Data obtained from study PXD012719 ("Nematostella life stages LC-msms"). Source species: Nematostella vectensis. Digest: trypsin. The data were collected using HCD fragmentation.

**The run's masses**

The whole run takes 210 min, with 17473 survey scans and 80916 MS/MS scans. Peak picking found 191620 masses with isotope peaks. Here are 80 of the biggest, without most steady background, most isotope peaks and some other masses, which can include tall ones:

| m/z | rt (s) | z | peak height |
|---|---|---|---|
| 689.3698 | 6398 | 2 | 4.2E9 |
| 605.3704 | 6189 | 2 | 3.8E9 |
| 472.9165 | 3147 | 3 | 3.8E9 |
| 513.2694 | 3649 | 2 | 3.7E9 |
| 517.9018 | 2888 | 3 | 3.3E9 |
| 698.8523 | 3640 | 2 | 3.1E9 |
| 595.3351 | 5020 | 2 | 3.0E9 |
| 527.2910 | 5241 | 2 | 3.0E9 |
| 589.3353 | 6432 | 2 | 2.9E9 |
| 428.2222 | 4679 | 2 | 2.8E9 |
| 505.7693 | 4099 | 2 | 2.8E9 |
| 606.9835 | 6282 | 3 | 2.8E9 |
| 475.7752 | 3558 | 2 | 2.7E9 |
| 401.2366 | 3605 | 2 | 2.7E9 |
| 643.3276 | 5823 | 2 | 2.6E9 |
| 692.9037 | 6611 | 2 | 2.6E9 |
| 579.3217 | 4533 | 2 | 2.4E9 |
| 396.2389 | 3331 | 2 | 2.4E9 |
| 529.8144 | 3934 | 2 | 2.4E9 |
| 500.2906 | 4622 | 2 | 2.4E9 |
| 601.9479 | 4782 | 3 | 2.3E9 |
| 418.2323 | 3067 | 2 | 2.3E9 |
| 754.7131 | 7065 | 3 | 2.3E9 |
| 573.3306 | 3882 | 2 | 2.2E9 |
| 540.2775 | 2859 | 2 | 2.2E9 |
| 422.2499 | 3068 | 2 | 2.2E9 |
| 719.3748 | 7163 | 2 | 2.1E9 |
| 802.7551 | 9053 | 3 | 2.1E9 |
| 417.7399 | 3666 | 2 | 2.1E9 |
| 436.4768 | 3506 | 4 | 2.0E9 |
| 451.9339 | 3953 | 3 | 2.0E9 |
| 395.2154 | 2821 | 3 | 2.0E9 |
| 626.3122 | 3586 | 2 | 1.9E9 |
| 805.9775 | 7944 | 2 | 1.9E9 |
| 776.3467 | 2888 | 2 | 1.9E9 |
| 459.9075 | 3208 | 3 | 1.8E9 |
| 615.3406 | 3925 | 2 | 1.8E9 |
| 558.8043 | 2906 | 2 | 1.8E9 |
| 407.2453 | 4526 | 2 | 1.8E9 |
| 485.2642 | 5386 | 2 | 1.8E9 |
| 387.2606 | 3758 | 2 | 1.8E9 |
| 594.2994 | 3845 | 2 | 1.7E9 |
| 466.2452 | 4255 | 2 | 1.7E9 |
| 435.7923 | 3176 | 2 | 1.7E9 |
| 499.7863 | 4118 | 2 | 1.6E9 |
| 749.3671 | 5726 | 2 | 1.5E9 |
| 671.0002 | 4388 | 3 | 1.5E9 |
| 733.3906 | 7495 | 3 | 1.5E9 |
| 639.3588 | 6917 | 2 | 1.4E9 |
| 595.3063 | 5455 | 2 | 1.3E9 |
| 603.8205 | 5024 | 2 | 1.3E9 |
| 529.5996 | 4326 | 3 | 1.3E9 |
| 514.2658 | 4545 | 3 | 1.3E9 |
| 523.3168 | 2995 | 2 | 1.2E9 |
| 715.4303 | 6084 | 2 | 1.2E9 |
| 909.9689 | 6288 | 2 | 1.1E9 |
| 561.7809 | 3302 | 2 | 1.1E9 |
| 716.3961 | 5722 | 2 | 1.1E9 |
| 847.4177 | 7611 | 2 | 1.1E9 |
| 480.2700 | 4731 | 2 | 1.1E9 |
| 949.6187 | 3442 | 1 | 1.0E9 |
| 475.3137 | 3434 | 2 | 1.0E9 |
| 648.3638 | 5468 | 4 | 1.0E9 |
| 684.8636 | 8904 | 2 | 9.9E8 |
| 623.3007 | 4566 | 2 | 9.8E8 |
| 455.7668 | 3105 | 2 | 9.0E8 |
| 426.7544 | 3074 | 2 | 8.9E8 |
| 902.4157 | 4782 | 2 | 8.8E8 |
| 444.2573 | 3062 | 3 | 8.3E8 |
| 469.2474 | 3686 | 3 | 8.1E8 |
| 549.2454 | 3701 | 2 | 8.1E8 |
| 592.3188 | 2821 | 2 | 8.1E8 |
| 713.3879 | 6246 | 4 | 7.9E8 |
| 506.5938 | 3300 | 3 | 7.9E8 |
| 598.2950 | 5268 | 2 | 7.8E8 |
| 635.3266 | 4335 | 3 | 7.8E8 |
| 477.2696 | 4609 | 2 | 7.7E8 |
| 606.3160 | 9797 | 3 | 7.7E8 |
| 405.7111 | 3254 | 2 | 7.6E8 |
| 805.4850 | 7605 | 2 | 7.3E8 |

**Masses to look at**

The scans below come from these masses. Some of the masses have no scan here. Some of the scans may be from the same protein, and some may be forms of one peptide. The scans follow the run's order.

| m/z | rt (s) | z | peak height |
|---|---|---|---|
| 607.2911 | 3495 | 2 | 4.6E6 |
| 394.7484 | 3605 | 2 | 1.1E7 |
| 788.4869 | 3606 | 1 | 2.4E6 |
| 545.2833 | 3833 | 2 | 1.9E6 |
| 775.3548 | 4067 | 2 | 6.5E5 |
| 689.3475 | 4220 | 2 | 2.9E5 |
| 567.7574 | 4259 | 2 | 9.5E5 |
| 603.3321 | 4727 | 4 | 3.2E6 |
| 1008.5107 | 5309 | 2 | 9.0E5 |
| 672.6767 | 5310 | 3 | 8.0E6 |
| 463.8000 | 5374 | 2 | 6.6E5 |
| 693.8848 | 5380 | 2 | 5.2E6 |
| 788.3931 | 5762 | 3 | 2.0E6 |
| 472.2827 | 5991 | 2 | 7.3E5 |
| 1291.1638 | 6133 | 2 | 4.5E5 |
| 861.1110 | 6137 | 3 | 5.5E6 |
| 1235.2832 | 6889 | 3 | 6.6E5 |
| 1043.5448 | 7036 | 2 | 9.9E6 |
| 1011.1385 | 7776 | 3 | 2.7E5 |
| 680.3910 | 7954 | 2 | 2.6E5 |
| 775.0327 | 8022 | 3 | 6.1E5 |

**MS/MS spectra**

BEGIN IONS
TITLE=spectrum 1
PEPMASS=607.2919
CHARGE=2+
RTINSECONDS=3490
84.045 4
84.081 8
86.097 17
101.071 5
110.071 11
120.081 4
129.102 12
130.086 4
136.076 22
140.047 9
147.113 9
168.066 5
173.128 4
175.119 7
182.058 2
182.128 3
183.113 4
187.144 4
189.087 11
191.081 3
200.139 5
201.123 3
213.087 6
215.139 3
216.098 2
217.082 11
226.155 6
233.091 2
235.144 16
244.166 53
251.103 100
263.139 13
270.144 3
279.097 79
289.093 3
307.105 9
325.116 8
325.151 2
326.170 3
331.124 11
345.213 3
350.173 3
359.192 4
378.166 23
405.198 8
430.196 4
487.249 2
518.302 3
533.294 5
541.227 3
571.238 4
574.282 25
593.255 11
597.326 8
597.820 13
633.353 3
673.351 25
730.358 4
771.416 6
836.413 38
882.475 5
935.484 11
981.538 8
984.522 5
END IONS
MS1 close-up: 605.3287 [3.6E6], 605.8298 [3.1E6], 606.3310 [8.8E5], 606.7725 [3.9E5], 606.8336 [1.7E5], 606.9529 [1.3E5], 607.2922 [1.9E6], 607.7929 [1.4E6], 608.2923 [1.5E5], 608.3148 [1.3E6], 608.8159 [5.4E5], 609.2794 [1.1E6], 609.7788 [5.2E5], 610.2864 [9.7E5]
Sequence: DYVYVSQDPK [0.99]
Fragment annotation: 84.045 -> imm(Q-NH3) | 84.081 -> imm(K-NH3) | 101.071 -> imm(Q) | 129.102 -> y1-H2O | 130.086 -> y1-NH3 | 136.076 -> imm(Y) | 147.113 -> y1 | 213.087 -> int(DP) | 216.098 -> int(SQ) | 226.155 -> y2-H2O | 235.144 -> int(YV-CO) | 244.166 -> y2 | 251.103 -> a2 | 263.139 -> int(YV) | 279.097 -> b2 | 331.124 -> int(SQD) | 350.173 -> a3 | 359.192 -> y3 | 378.166 -> b3 | 430.196 -> int(VSQD) | 487.249 -> y4 | 541.227 -> b4 | 574.282 -> y5 | 673.351 -> y6 | 836.413 -> y7 | 935.484 -> y8

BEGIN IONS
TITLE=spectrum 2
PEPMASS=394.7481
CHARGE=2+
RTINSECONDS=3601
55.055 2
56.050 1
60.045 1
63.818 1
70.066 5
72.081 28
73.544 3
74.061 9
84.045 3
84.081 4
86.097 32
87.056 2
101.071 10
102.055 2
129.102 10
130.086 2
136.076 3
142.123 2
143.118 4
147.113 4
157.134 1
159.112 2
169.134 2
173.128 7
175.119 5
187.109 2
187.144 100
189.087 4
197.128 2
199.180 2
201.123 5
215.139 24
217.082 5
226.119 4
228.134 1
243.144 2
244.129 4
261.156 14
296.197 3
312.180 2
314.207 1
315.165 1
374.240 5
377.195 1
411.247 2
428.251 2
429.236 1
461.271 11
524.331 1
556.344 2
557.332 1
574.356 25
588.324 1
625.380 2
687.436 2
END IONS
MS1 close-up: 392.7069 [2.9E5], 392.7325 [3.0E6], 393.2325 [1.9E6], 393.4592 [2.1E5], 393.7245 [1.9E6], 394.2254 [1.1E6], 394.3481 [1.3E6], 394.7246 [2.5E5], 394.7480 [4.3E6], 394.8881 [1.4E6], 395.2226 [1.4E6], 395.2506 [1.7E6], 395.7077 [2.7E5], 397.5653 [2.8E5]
Sequence: TLLSLNK [0.99]
Fragment annotation: 60.045 -> imm(S) | 74.061 -> a1 | 84.081 -> imm(K-NH3) | 86.097 -> imm(L/I) | 87.056 -> imm(N) | 129.102 -> y1-H2O | 130.086 -> y1-NH3 | 147.113 -> y1 | 173.128 -> int(LS-CO) | 187.144 -> a2 | 197.128 -> b2-H2O | 201.123 -> int(LS) | 215.139 -> b2 | 228.134 -> int(LN) | 243.144 -> y2-H2O | 244.129 -> y2-NH3 | 261.156 -> y2 | 296.197 -> int(LLS-H2O) | 314.207 -> int(LLS) | 315.165 -> int(SLN) | 374.240 -> y3 | 428.251 -> int(LSLN) | 461.271 -> y4 | 556.344 -> y5-H2O | 557.332 -> y5-NH3 | 574.356 -> y5 | 687.436 -> y6

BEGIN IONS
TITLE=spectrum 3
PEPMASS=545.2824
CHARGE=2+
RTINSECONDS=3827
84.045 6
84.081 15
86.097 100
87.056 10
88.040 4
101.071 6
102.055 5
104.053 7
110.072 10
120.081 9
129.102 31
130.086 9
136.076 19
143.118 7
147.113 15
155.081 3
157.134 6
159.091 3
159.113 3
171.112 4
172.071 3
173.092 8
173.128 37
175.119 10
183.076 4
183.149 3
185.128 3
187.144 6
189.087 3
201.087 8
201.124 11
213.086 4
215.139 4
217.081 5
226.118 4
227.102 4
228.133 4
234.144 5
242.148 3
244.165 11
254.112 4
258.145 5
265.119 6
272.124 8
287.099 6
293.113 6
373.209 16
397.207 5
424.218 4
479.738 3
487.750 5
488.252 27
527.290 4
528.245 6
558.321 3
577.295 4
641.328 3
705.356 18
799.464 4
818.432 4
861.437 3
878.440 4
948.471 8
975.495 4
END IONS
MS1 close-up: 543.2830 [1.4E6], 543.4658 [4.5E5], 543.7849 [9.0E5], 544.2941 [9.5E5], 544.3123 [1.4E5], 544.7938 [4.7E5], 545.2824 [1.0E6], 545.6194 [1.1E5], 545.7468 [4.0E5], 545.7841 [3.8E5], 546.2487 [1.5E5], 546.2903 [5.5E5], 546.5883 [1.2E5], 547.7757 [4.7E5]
Sequence: EAALGAGFPEK [0.99]
Fragment annotation: 84.045 -> imm(E-H2O) | 84.081 -> imm(K-NH3) | 86.097 -> imm(L/I) | 102.055 -> a1 | 120.081 -> imm(F) | 129.102 -> y1-H2O | 130.086 -> y1-NH3 | 147.113 -> y1 | 173.092 -> a2 | 183.076 -> b2-H2O | 201.087 -> b2 | 242.148 -> int(ALG) | 254.112 -> b3-H2O | 258.145 -> y2-H2O | 272.124 -> b3 | 373.209 -> y3 | 424.218 -> b5-H2O | 577.295 -> y5 | 705.356 -> y7 | 818.432 -> y8

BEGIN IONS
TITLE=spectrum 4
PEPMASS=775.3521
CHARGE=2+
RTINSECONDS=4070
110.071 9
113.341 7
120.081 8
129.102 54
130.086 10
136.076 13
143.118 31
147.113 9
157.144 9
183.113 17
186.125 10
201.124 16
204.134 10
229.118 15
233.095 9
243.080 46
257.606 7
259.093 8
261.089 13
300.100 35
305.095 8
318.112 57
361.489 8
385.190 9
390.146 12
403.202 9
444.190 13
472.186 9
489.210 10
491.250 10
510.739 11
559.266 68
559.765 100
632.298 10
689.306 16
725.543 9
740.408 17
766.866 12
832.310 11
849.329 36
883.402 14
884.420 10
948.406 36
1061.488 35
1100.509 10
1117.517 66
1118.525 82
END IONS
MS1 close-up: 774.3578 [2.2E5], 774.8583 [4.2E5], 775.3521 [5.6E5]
Sequence: SGMNVLVC(+57.02)GPNGC(+57.02)GK [0.99]
Fragment annotation: 129.102 -> y1-H2O | 130.086 -> y1-NH3 | 147.113 -> y1 | 186.125 -> y2-H2O | 204.134 -> y2 | 390.146 -> b4 | 472.186 -> b5-NH3 | 489.210 -> b5 | 689.306 -> y7 | 832.310 -> y8-NH3 | 849.329 -> y8 | 948.406 -> y9 | 1061.488 -> y10

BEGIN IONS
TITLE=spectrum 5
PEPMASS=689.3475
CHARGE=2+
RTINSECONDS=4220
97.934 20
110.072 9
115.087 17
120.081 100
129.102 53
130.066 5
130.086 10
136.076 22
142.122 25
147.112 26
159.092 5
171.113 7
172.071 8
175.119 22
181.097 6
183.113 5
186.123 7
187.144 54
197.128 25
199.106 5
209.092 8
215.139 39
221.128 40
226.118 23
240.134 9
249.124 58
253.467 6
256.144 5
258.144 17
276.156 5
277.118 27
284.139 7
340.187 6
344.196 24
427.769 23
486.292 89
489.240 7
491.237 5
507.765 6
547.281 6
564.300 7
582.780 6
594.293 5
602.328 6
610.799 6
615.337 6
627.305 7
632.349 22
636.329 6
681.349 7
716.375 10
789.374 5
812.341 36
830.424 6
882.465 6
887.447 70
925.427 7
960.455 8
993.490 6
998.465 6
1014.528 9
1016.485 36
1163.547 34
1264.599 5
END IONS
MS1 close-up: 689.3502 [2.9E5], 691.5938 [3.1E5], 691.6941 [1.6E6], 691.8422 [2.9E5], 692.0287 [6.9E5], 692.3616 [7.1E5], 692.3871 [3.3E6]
Sequence: ITFEGNTEPLEK [0.99]
Fragment annotation: 120.081 -> imm(F) | 129.102 -> y1-H2O | 130.086 -> y1-NH3 | 147.112 -> y1 | 172.071 -> int(GN) | 187.144 -> a2 | 197.128 -> b2-H2O | 215.139 -> b2 | 221.128 -> int(TF-CO) | 249.124 -> int(TF) | 258.144 -> y2-H2O | 276.156 -> y2 | 277.118 -> int(FE) | 340.187 -> int(EPL) | 344.196 -> b3-H2O | 486.292 -> y4 | 615.337 -> y5 | 716.375 -> y6 | 830.424 -> y7 | 887.447 -> y8 | 998.465 -> y9-H2O | 1016.485 -> y9 | 1163.547 -> y10 | 1264.599 -> y11

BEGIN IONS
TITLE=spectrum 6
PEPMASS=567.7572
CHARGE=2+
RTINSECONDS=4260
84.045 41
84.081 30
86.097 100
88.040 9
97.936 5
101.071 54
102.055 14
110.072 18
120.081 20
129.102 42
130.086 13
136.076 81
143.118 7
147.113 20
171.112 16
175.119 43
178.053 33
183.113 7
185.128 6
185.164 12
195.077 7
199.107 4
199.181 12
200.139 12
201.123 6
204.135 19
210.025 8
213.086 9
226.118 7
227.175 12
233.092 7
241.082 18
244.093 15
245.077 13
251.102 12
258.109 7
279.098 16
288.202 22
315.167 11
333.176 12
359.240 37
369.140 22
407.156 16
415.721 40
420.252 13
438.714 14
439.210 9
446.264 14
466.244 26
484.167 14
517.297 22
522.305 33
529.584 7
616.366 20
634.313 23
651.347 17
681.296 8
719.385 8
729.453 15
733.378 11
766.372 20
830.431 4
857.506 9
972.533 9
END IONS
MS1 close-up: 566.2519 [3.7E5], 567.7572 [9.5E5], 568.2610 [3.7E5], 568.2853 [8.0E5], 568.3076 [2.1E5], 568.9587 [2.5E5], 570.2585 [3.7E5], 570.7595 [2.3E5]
Sequence: (-17.03)-QEQDEYALR [0.99]
Fragment annotation: 84.045 -> a1 | 86.097 -> imm(L/I) | 88.040 -> imm(D) | 101.071 -> imm(Q) | 102.055 -> imm(E) | 136.076 -> imm(Y) | 175.119 -> y1 | 185.128 -> int(AL) | 213.086 -> a2 | 241.082 -> b2 | 244.093 -> int(QD) | 245.077 -> int(DE) | 258.109 -> int(EQ) | 288.202 -> y2 | 359.240 -> y3 | 369.140 -> b3 | 438.714 -> y7-H2O 2+ | 439.210 -> y7-NH3 2+ | 484.167 -> b4 | 522.305 -> y4 | 634.313 -> y5-NH3 | 651.347 -> y5 | 766.372 -> y6

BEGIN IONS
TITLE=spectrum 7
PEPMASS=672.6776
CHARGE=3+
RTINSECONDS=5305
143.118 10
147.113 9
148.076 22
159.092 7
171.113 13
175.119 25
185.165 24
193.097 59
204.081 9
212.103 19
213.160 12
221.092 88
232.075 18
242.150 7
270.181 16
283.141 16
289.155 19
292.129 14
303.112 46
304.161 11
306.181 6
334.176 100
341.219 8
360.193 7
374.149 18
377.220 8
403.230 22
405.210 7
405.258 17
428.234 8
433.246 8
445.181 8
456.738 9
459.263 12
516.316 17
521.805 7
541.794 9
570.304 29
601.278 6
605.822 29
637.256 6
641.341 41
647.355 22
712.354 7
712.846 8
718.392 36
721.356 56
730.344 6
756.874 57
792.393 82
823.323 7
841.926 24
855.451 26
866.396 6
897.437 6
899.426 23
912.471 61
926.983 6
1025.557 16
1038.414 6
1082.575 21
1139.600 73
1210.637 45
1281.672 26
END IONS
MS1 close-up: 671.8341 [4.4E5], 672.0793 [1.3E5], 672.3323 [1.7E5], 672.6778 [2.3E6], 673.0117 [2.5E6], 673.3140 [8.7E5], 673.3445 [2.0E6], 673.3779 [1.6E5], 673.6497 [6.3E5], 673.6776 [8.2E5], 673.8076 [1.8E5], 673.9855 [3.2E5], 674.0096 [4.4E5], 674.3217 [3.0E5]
Sequence: YGLVAAC(+57.02)AAGGLGHAMIVER [0.99]
Fragment annotation: 143.118 -> int(GL-CO) | 171.113 -> int(GL) | 175.119 -> y1 | 185.165 -> int(LV-CO) | 193.097 -> a2 | 204.081 -> int(AC(+57.02)-CO) | 213.160 -> int(LV) | 221.092 -> b2 | 232.075 -> int(AC(+57.02)) | 242.150 -> int(VAA) | 270.181 -> int(GLV) | 303.112 -> int(AAC(+57.02)) | 304.161 -> y2 | 306.181 -> a3 | 334.176 -> b3 | 341.219 -> int(GLVA) | 374.149 -> int(AAC(+57.02)A) | 403.230 -> y3 | 428.234 -> y7 2+ | 433.246 -> b4 | 456.738 -> y8 2+ | 516.316 -> y4 | 541.794 -> y10 2+ | 570.304 -> y11 2+ | 605.822 -> y12 2+ | 641.341 -> y13 2+ | 647.355 -> y5 | 712.354 -> y14-H2O 2+ | 712.846 -> y14-NH3 2+ | 718.392 -> y6 | 721.356 -> y14 2+ | 756.874 -> y15 2+ | 792.393 -> y16 2+ | 841.926 -> y17 2+ | 855.451 -> y7 | 912.471 -> y8 | 926.983 -> y19 2+ | 1025.557 -> y9 | 1082.575 -> y10 | 1139.600 -> y11 | 1210.637 -> y12 | 1281.672 -> y13

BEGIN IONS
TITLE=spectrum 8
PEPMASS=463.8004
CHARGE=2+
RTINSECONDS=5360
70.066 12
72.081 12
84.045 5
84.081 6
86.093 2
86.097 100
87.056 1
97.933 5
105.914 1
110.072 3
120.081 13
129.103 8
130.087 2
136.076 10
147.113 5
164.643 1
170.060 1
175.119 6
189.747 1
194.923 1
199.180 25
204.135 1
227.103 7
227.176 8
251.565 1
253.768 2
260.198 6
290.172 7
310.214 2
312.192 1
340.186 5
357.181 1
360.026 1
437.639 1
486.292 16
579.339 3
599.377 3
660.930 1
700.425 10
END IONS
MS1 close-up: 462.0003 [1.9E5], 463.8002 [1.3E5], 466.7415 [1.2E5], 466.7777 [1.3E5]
Sequence: ILTLPELK [0.99]
Fragment annotation: 70.066 -> imm(P) | 84.045 -> imm(E-H2O) | 84.081 -> imm(K-NH3) | 86.097 -> imm(L/I) | 129.103 -> y1-H2O | 130.087 -> y1-NH3 | 147.113 -> y1 | 199.180 -> a2 | 227.103 -> int(PE) | 227.176 -> b2 | 260.198 -> y2 | 310.214 -> b3-H2O | 312.192 -> int(TLP) | 340.186 -> int(LPE) | 486.292 -> y4 | 599.377 -> y5 | 700.425 -> y6

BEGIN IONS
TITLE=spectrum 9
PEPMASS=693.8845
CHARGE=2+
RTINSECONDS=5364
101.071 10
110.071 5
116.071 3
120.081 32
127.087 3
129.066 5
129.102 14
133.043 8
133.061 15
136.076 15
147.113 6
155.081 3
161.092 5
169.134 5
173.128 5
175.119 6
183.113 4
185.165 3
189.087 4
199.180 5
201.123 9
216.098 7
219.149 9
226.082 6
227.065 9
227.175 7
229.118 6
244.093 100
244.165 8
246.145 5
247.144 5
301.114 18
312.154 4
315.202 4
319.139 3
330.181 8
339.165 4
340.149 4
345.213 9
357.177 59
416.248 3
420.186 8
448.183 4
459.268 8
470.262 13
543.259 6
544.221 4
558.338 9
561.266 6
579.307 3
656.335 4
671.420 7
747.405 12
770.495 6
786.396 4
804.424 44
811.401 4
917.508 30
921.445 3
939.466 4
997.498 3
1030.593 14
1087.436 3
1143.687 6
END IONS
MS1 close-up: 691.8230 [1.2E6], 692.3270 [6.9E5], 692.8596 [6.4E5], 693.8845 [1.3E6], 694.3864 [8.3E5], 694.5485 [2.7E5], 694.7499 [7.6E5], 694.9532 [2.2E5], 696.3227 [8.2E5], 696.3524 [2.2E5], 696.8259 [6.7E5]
Sequence: DQLLLGPAYATPK [0.99]
Fragment annotation: 101.071 -> imm(Q) | 127.087 -> int(GP-CO) | 129.102 -> y1-H2O | 136.076 -> imm(Y) | 147.113 -> y1 | 155.081 -> int(GP) | 199.180 -> int(LL-CO) | 216.098 -> a2 | 226.082 -> b2-H2O | 227.065 -> b2-NH3 | 227.175 -> int(LL) | 244.093 -> b2 | 244.165 -> y2 | 339.165 -> b3-H2O | 340.149 -> b3-NH3 | 345.213 -> y3 | 357.177 -> b3 | 416.248 -> y4 | 470.262 -> b4 | 579.307 -> y5 | 747.405 -> y7 | 804.424 -> y8 | 917.508 -> y9 | 1030.593 -> y10 | 1143.687 -> y11

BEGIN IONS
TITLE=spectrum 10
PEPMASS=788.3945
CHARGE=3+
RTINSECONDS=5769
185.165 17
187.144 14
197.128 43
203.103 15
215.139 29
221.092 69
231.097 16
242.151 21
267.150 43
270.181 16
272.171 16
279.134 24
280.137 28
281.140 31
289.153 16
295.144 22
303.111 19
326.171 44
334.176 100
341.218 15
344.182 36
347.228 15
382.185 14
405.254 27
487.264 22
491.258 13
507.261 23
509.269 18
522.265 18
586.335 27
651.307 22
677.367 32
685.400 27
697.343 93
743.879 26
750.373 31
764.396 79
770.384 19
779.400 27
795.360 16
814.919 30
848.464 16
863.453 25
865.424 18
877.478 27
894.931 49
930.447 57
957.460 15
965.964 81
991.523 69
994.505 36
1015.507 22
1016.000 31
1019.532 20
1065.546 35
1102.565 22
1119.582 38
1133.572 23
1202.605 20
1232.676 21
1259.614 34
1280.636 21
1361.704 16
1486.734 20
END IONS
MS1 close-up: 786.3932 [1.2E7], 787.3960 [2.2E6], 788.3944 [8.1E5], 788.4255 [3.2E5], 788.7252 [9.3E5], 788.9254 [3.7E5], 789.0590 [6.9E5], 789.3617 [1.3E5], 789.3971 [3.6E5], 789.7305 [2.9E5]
Compared with scan 7, this peptide measures about 347.15 Da heavier. The peaks in common include scan 7's b2 and b3. Moved by the same mass: scan 7's y1 to 522.265 (y4 here), y2 to 651.307 (y5 here), y3 to 750.373 (y6 here), y4 to 863.453 (y7 here), y5 to 994.505 (y8 here).
Sequence: YGLVAAC(+57.02)AAGGLGHAMIVERYPS [0.99]
Fragment annotation: 203.103 -> y2 | 221.092 -> b2 | 242.151 -> int(VAA) | 270.181 -> int(GLV) | 303.111 -> int(AAC(+57.02)) | 334.176 -> b3 | 341.218 -> int(GLVA) | 522.265 -> y4 | 651.307 -> y5 | 743.879 -> y14 2+ | 750.373 -> y6 | 770.384 -> y15-H2O 2+ | 779.400 -> y15 2+ | 814.919 -> y16 2+ | 863.453 -> y7 | 894.931 -> y17 2+ | 930.447 -> y18 2+ | 957.460 -> y19-NH3 2+ | 965.964 -> y19 2+ | 994.505 -> y8 | 1015.507 -> y20 2+ | 1016.000 -> y20 2+ isotope | 1065.546 -> y9 | 1202.605 -> y10 | 1259.614 -> y11 | 1280.636 -> b14-H2O | 1486.734 -> y14

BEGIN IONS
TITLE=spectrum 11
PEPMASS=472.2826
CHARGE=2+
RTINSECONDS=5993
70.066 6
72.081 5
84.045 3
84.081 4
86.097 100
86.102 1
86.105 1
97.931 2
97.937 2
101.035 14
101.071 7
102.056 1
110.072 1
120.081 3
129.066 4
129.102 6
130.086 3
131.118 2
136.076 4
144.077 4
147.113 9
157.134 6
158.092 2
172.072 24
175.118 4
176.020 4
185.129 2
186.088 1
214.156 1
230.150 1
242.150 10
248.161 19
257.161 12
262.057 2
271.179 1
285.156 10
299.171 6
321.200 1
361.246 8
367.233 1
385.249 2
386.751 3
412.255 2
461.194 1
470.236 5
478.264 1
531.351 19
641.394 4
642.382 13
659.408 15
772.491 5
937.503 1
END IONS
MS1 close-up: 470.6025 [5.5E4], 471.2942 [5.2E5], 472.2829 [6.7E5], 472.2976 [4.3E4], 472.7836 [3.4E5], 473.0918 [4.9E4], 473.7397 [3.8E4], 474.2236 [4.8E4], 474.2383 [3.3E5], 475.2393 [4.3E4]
Sequence: (+43.01)-GALQGLITK [0.85]
Fragment annotation: 84.045 -> imm(Q-NH3) | 84.081 -> imm(K-NH3) | 86.097 -> imm(L/I) | 101.035 -> b1 | 101.071 -> imm(Q) | 129.102 -> y1-H2O | 130.086 -> y1-NH3 | 144.077 -> a2 | 147.113 -> y1 | 157.134 -> int(AL-CO) | 158.092 -> int(QG-CO) | 172.072 -> b2 | 185.129 -> int(AL) | 186.088 -> int(QG) | 214.156 -> int(LQ-CO) | 230.150 -> y2-H2O | 242.150 -> int(LQ) | 248.161 -> y2 | 257.161 -> a3 | 285.156 -> b3 | 299.171 -> int(LQG) | 321.200 -> y6-H2O 2+ | 361.246 -> y3 | 386.751 -> y7 2+ | 412.255 -> int(LQGL) | 470.236 -> b5 | 531.351 -> y5 | 641.394 -> y6-H2O | 642.382 -> y6-NH3 | 659.408 -> y6 | 772.491 -> y7

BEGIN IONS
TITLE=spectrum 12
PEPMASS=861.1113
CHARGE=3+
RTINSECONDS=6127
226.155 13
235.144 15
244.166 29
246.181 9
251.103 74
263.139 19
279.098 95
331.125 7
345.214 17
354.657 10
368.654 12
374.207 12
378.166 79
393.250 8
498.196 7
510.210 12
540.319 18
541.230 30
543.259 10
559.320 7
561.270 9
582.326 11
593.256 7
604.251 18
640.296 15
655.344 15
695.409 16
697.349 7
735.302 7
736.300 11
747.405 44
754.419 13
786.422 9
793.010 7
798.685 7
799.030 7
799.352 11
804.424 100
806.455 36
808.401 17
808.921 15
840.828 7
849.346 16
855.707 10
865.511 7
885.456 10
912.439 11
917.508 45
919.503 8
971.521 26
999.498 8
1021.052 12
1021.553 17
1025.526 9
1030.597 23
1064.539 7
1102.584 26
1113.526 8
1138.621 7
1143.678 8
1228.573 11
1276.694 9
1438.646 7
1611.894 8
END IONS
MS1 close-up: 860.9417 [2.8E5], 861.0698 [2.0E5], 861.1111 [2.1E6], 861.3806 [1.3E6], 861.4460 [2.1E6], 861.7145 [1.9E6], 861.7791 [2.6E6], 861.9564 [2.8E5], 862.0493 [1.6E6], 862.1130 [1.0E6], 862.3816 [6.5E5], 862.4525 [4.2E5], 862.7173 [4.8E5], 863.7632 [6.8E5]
Compared with scan 9, this peptide measures about 1194.56 Da heavier. Recurring here: that scan's y2, y3, y7, y8, y9, y10 and y11. Shifted by that mass: that scan's b2 to 1438.646 (b12 here).
Sequence: DYVYVSQDPKDQLLLGPAYATPK [0.99]
Fragment annotation: 226.155 -> y2-H2O | 235.144 -> int(YV-CO) | 244.166 -> y2 | 251.103 -> a2 | 263.139 -> int(YV) | 279.098 -> b2 | 331.125 -> int(SQD) | 345.214 -> y3 | 374.207 -> y7 2+ | 378.166 -> b3 | 541.230 -> b4 | 582.326 -> int(PKDQL) | 640.296 -> b5 | 695.409 -> int(PKDQLL) | 747.405 -> y7 | 786.422 -> y8-H2O | 804.424 -> y8 | 806.455 -> y15 2+ | 917.508 -> y9 | 971.521 -> y18 2+ | 1021.052 -> y19 2+ | 1021.553 -> y19 2+ isotope | 1030.597 -> y10 | 1102.584 -> y20 2+ | 1143.678 -> y11 | 1438.646 -> b12 | 1611.894 -> y15

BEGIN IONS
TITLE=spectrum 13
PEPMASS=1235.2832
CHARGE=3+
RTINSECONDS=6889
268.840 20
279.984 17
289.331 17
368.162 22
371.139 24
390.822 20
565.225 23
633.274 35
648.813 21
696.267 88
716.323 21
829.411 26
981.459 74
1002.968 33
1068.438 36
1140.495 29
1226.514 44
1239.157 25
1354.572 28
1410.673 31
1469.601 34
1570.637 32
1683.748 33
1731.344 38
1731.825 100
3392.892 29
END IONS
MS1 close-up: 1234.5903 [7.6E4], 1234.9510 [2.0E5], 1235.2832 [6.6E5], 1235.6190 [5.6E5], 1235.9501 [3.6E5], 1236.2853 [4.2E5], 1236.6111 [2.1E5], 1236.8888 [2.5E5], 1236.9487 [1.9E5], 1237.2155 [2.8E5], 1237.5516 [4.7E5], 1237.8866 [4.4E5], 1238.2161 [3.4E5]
Sequence: LKPAFIRPFGTITAANSSFLTDGASAC(+57.02)LVMC(+57.02)EEK at M+1 [0.90]
Fragment annotation: 565.225 -> y4 | 696.267 -> y5 | 1068.438 -> y8 | 1226.514 -> y10 | 1239.157 -> b24 2+ | 1354.572 -> y12 | 1469.601 -> y13 | 1570.637 -> y14 | 1683.748 -> y15

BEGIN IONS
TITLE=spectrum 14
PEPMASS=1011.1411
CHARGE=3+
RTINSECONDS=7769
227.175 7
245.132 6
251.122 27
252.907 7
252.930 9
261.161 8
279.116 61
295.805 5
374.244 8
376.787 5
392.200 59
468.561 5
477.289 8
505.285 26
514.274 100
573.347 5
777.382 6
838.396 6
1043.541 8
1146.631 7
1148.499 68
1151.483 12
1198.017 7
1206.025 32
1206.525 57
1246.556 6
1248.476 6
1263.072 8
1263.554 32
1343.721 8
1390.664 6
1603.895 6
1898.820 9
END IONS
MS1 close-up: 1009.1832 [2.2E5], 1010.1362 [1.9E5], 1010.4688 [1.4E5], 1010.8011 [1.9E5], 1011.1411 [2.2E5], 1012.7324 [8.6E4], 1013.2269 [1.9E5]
Sequence: MFILIPSNC(+57.02)FWDDKIPGSDYDPQNR at M+3 [0.85]
Fragment annotation: 227.175 -> int(IL) | 251.122 -> a2 | 261.161 -> int(FI) | 279.116 -> b2 | 374.244 -> int(FIL) | 392.200 -> b3 | 477.289 -> a4 | 505.285 -> b4 | 514.274 -> y4 | 1148.499 -> y10 | 1206.025 -> y20 2+ | 1206.525 -> y20 2+ isotope

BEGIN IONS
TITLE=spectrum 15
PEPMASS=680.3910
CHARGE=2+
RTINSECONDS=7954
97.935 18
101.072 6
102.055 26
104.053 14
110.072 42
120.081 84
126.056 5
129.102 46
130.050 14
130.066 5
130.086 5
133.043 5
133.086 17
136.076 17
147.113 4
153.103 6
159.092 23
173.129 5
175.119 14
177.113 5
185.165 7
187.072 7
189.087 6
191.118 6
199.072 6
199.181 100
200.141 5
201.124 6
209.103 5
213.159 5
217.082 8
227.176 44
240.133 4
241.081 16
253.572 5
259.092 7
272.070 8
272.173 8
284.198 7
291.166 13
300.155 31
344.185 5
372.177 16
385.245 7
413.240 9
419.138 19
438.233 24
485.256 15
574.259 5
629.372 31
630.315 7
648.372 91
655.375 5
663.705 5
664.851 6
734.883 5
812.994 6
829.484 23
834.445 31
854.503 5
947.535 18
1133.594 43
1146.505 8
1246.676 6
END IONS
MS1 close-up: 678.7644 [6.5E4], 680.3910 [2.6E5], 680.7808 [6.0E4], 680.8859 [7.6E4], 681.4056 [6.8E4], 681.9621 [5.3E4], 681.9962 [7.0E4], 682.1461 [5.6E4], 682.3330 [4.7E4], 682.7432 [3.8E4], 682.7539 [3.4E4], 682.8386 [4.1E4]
Sequence: ILGELWPLFSGK [0.90]
Fragment annotation: 102.055 -> imm(E) | 120.081 -> imm(F) | 129.102 -> y1-H2O | 130.086 -> y1-NH3 | 147.113 -> y1 | 159.092 -> imm(W) | 187.072 -> int(GE) | 199.181 -> a2 | 227.176 -> b2 | 284.198 -> b3 | 291.166 -> y3 | 300.155 -> int(LGE) | 385.245 -> a4 | 413.240 -> b4 | 438.233 -> y4 | 648.372 -> y6 | 834.445 -> y7 | 947.535 -> y8 | 1133.594 -> y10 | 1246.676 -> y11

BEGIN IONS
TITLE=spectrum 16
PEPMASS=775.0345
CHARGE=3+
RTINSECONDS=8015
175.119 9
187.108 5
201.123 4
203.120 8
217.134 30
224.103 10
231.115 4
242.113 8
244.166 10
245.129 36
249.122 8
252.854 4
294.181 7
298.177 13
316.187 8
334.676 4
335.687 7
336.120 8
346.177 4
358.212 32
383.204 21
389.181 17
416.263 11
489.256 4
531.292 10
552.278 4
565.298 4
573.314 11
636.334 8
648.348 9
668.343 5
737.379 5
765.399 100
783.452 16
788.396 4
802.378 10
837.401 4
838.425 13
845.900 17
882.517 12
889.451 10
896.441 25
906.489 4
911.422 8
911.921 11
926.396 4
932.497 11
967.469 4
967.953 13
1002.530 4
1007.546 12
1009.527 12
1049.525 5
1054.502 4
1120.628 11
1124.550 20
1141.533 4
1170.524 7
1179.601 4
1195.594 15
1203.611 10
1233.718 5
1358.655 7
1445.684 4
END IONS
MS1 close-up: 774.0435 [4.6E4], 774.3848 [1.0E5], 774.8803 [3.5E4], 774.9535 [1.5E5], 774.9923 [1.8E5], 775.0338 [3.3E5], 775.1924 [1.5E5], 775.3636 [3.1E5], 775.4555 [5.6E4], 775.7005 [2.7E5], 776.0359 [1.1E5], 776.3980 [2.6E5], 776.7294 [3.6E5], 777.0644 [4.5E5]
Sequence: (+43.01)-TPFLMSGTSYADLMPHDLQR [0.90]
Fragment annotation: 175.119 -> y1 | 217.134 -> int(PF-CO) | 224.103 -> b2-H2O | 242.113 -> b2 | 245.129 -> int(PF) | 334.676 -> y5 2+ | 358.212 -> int(PFL) | 383.204 -> y6 2+ | 389.181 -> b3 | 416.263 -> y3 | 489.256 -> int(PFLM) | 531.292 -> y4 | 668.343 -> y5 | 765.399 -> y6 | 802.378 -> y14 2+ | 845.900 -> y15 2+ | 896.441 -> y7 | 911.422 -> y16 2+ | 911.921 -> y16 2+ isotope | 967.953 -> y17 2+ | 1009.527 -> y8 | 1124.550 -> y9 | 1195.594 -> y10 | 1358.655 -> y11 | 1445.684 -> y12

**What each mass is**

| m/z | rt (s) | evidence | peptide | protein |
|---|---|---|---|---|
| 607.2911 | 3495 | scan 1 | DYVYVSQDPK | Trifunctional enzyme subunit beta, mitochondrial (A7SJI9) |
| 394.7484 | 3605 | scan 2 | TLLSLNK | Trifunctional enzyme subunit beta, mitochondrial (A7SJI9) |
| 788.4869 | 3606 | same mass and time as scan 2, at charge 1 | TLLSLNK | Trifunctional enzyme subunit beta, mitochondrial (A7SJI9) |
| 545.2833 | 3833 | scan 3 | EAALGAGFPEK | Trifunctional enzyme subunit beta, mitochondrial (A7SJI9) |
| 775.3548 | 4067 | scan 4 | SGMNVLVC(+57.02)GPNGC(+57.02)GK | ABC transporter domain-containing protein (A7SRG2) |
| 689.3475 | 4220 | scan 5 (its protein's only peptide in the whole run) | ITFEGNTEPLEK | v1g246111 (rests on one peptide) |
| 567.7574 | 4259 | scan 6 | (-17.03)-QEQDEYALR | Trifunctional enzyme subunit beta, mitochondrial (A7SJI9) |
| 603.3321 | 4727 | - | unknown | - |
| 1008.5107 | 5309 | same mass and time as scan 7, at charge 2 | YGLVAAC(+57.02)AAGGLGHAMIVER | Trifunctional enzyme subunit beta, mitochondrial (A7SJI9) |
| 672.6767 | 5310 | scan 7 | YGLVAAC(+57.02)AAGGLGHAMIVER | Trifunctional enzyme subunit beta, mitochondrial (A7SJI9) |
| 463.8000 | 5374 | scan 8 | ILTLPELK | EF-hand domain-containing protein (A7RM01) |
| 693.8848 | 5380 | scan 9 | DQLLLGPAYATPK | Trifunctional enzyme subunit beta, mitochondrial (A7SJI9) |
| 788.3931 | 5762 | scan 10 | YGLVAAC(+57.02)AAGGLGHAMIVERYPS | Trifunctional enzyme subunit beta, mitochondrial (A7SJI9) |
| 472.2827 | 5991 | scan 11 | (+43.01)-GALQGLITK | Trifunctional enzyme subunit beta, mitochondrial (A7SJI9) |
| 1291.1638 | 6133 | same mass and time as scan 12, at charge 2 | DYVYVSQDPKDQLLLGPAYATPK | Trifunctional enzyme subunit beta, mitochondrial (A7SJI9) |
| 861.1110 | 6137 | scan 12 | DYVYVSQDPKDQLLLGPAYATPK | Trifunctional enzyme subunit beta, mitochondrial (A7SJI9) |
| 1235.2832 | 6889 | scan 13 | LKPAFIRPFGTITAANSSFLTDGASAC(+57.02)LVMC(+57.02)EEK at M+1 | Trifunctional enzyme subunit beta, mitochondrial (A7SJI9) |
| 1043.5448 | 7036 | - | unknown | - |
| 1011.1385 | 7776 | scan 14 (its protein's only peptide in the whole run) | MFILIPSNC(+57.02)FWDDKIPGSDYDPQNR at M+3 | v1g246111 (rests on one peptide) |
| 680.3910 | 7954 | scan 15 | ILGELWPLFSGK | ABC transporter domain-containing protein (A7SRG2) |
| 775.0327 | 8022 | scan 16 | (+43.01)-TPFLMSGTSYADLMPHDLQR | Trifunctional enzyme subunit beta, mitochondrial (A7SJI9) |

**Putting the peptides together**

- Scans 1, 2, 3, 6, 7, 9, 10, 11, 12, 13 and 16: 11 peptides of Trifunctional enzyme subunit beta, mitochondrial (NEMVEDRAFT_v1g120584, A7SJI9). These scans cover residues 24-52, 80-90, 144-150, 201-209, 255-288, 302-324 and 415-437 of its 437 residues.
- Scans 4 and 15: 2 peptides of ABC transporter domain-containing protein (NEMVEDRAFT_v1g246933, A7SRG2). These scans cover residues 499-513 and 519-530 of its 693 residues.
- Scans 5 and 14: 2 peptides of Stimulator of interferon genes protein (v1g246111, A7SLZ2). These scans cover residues 234-270 of its 377 residues.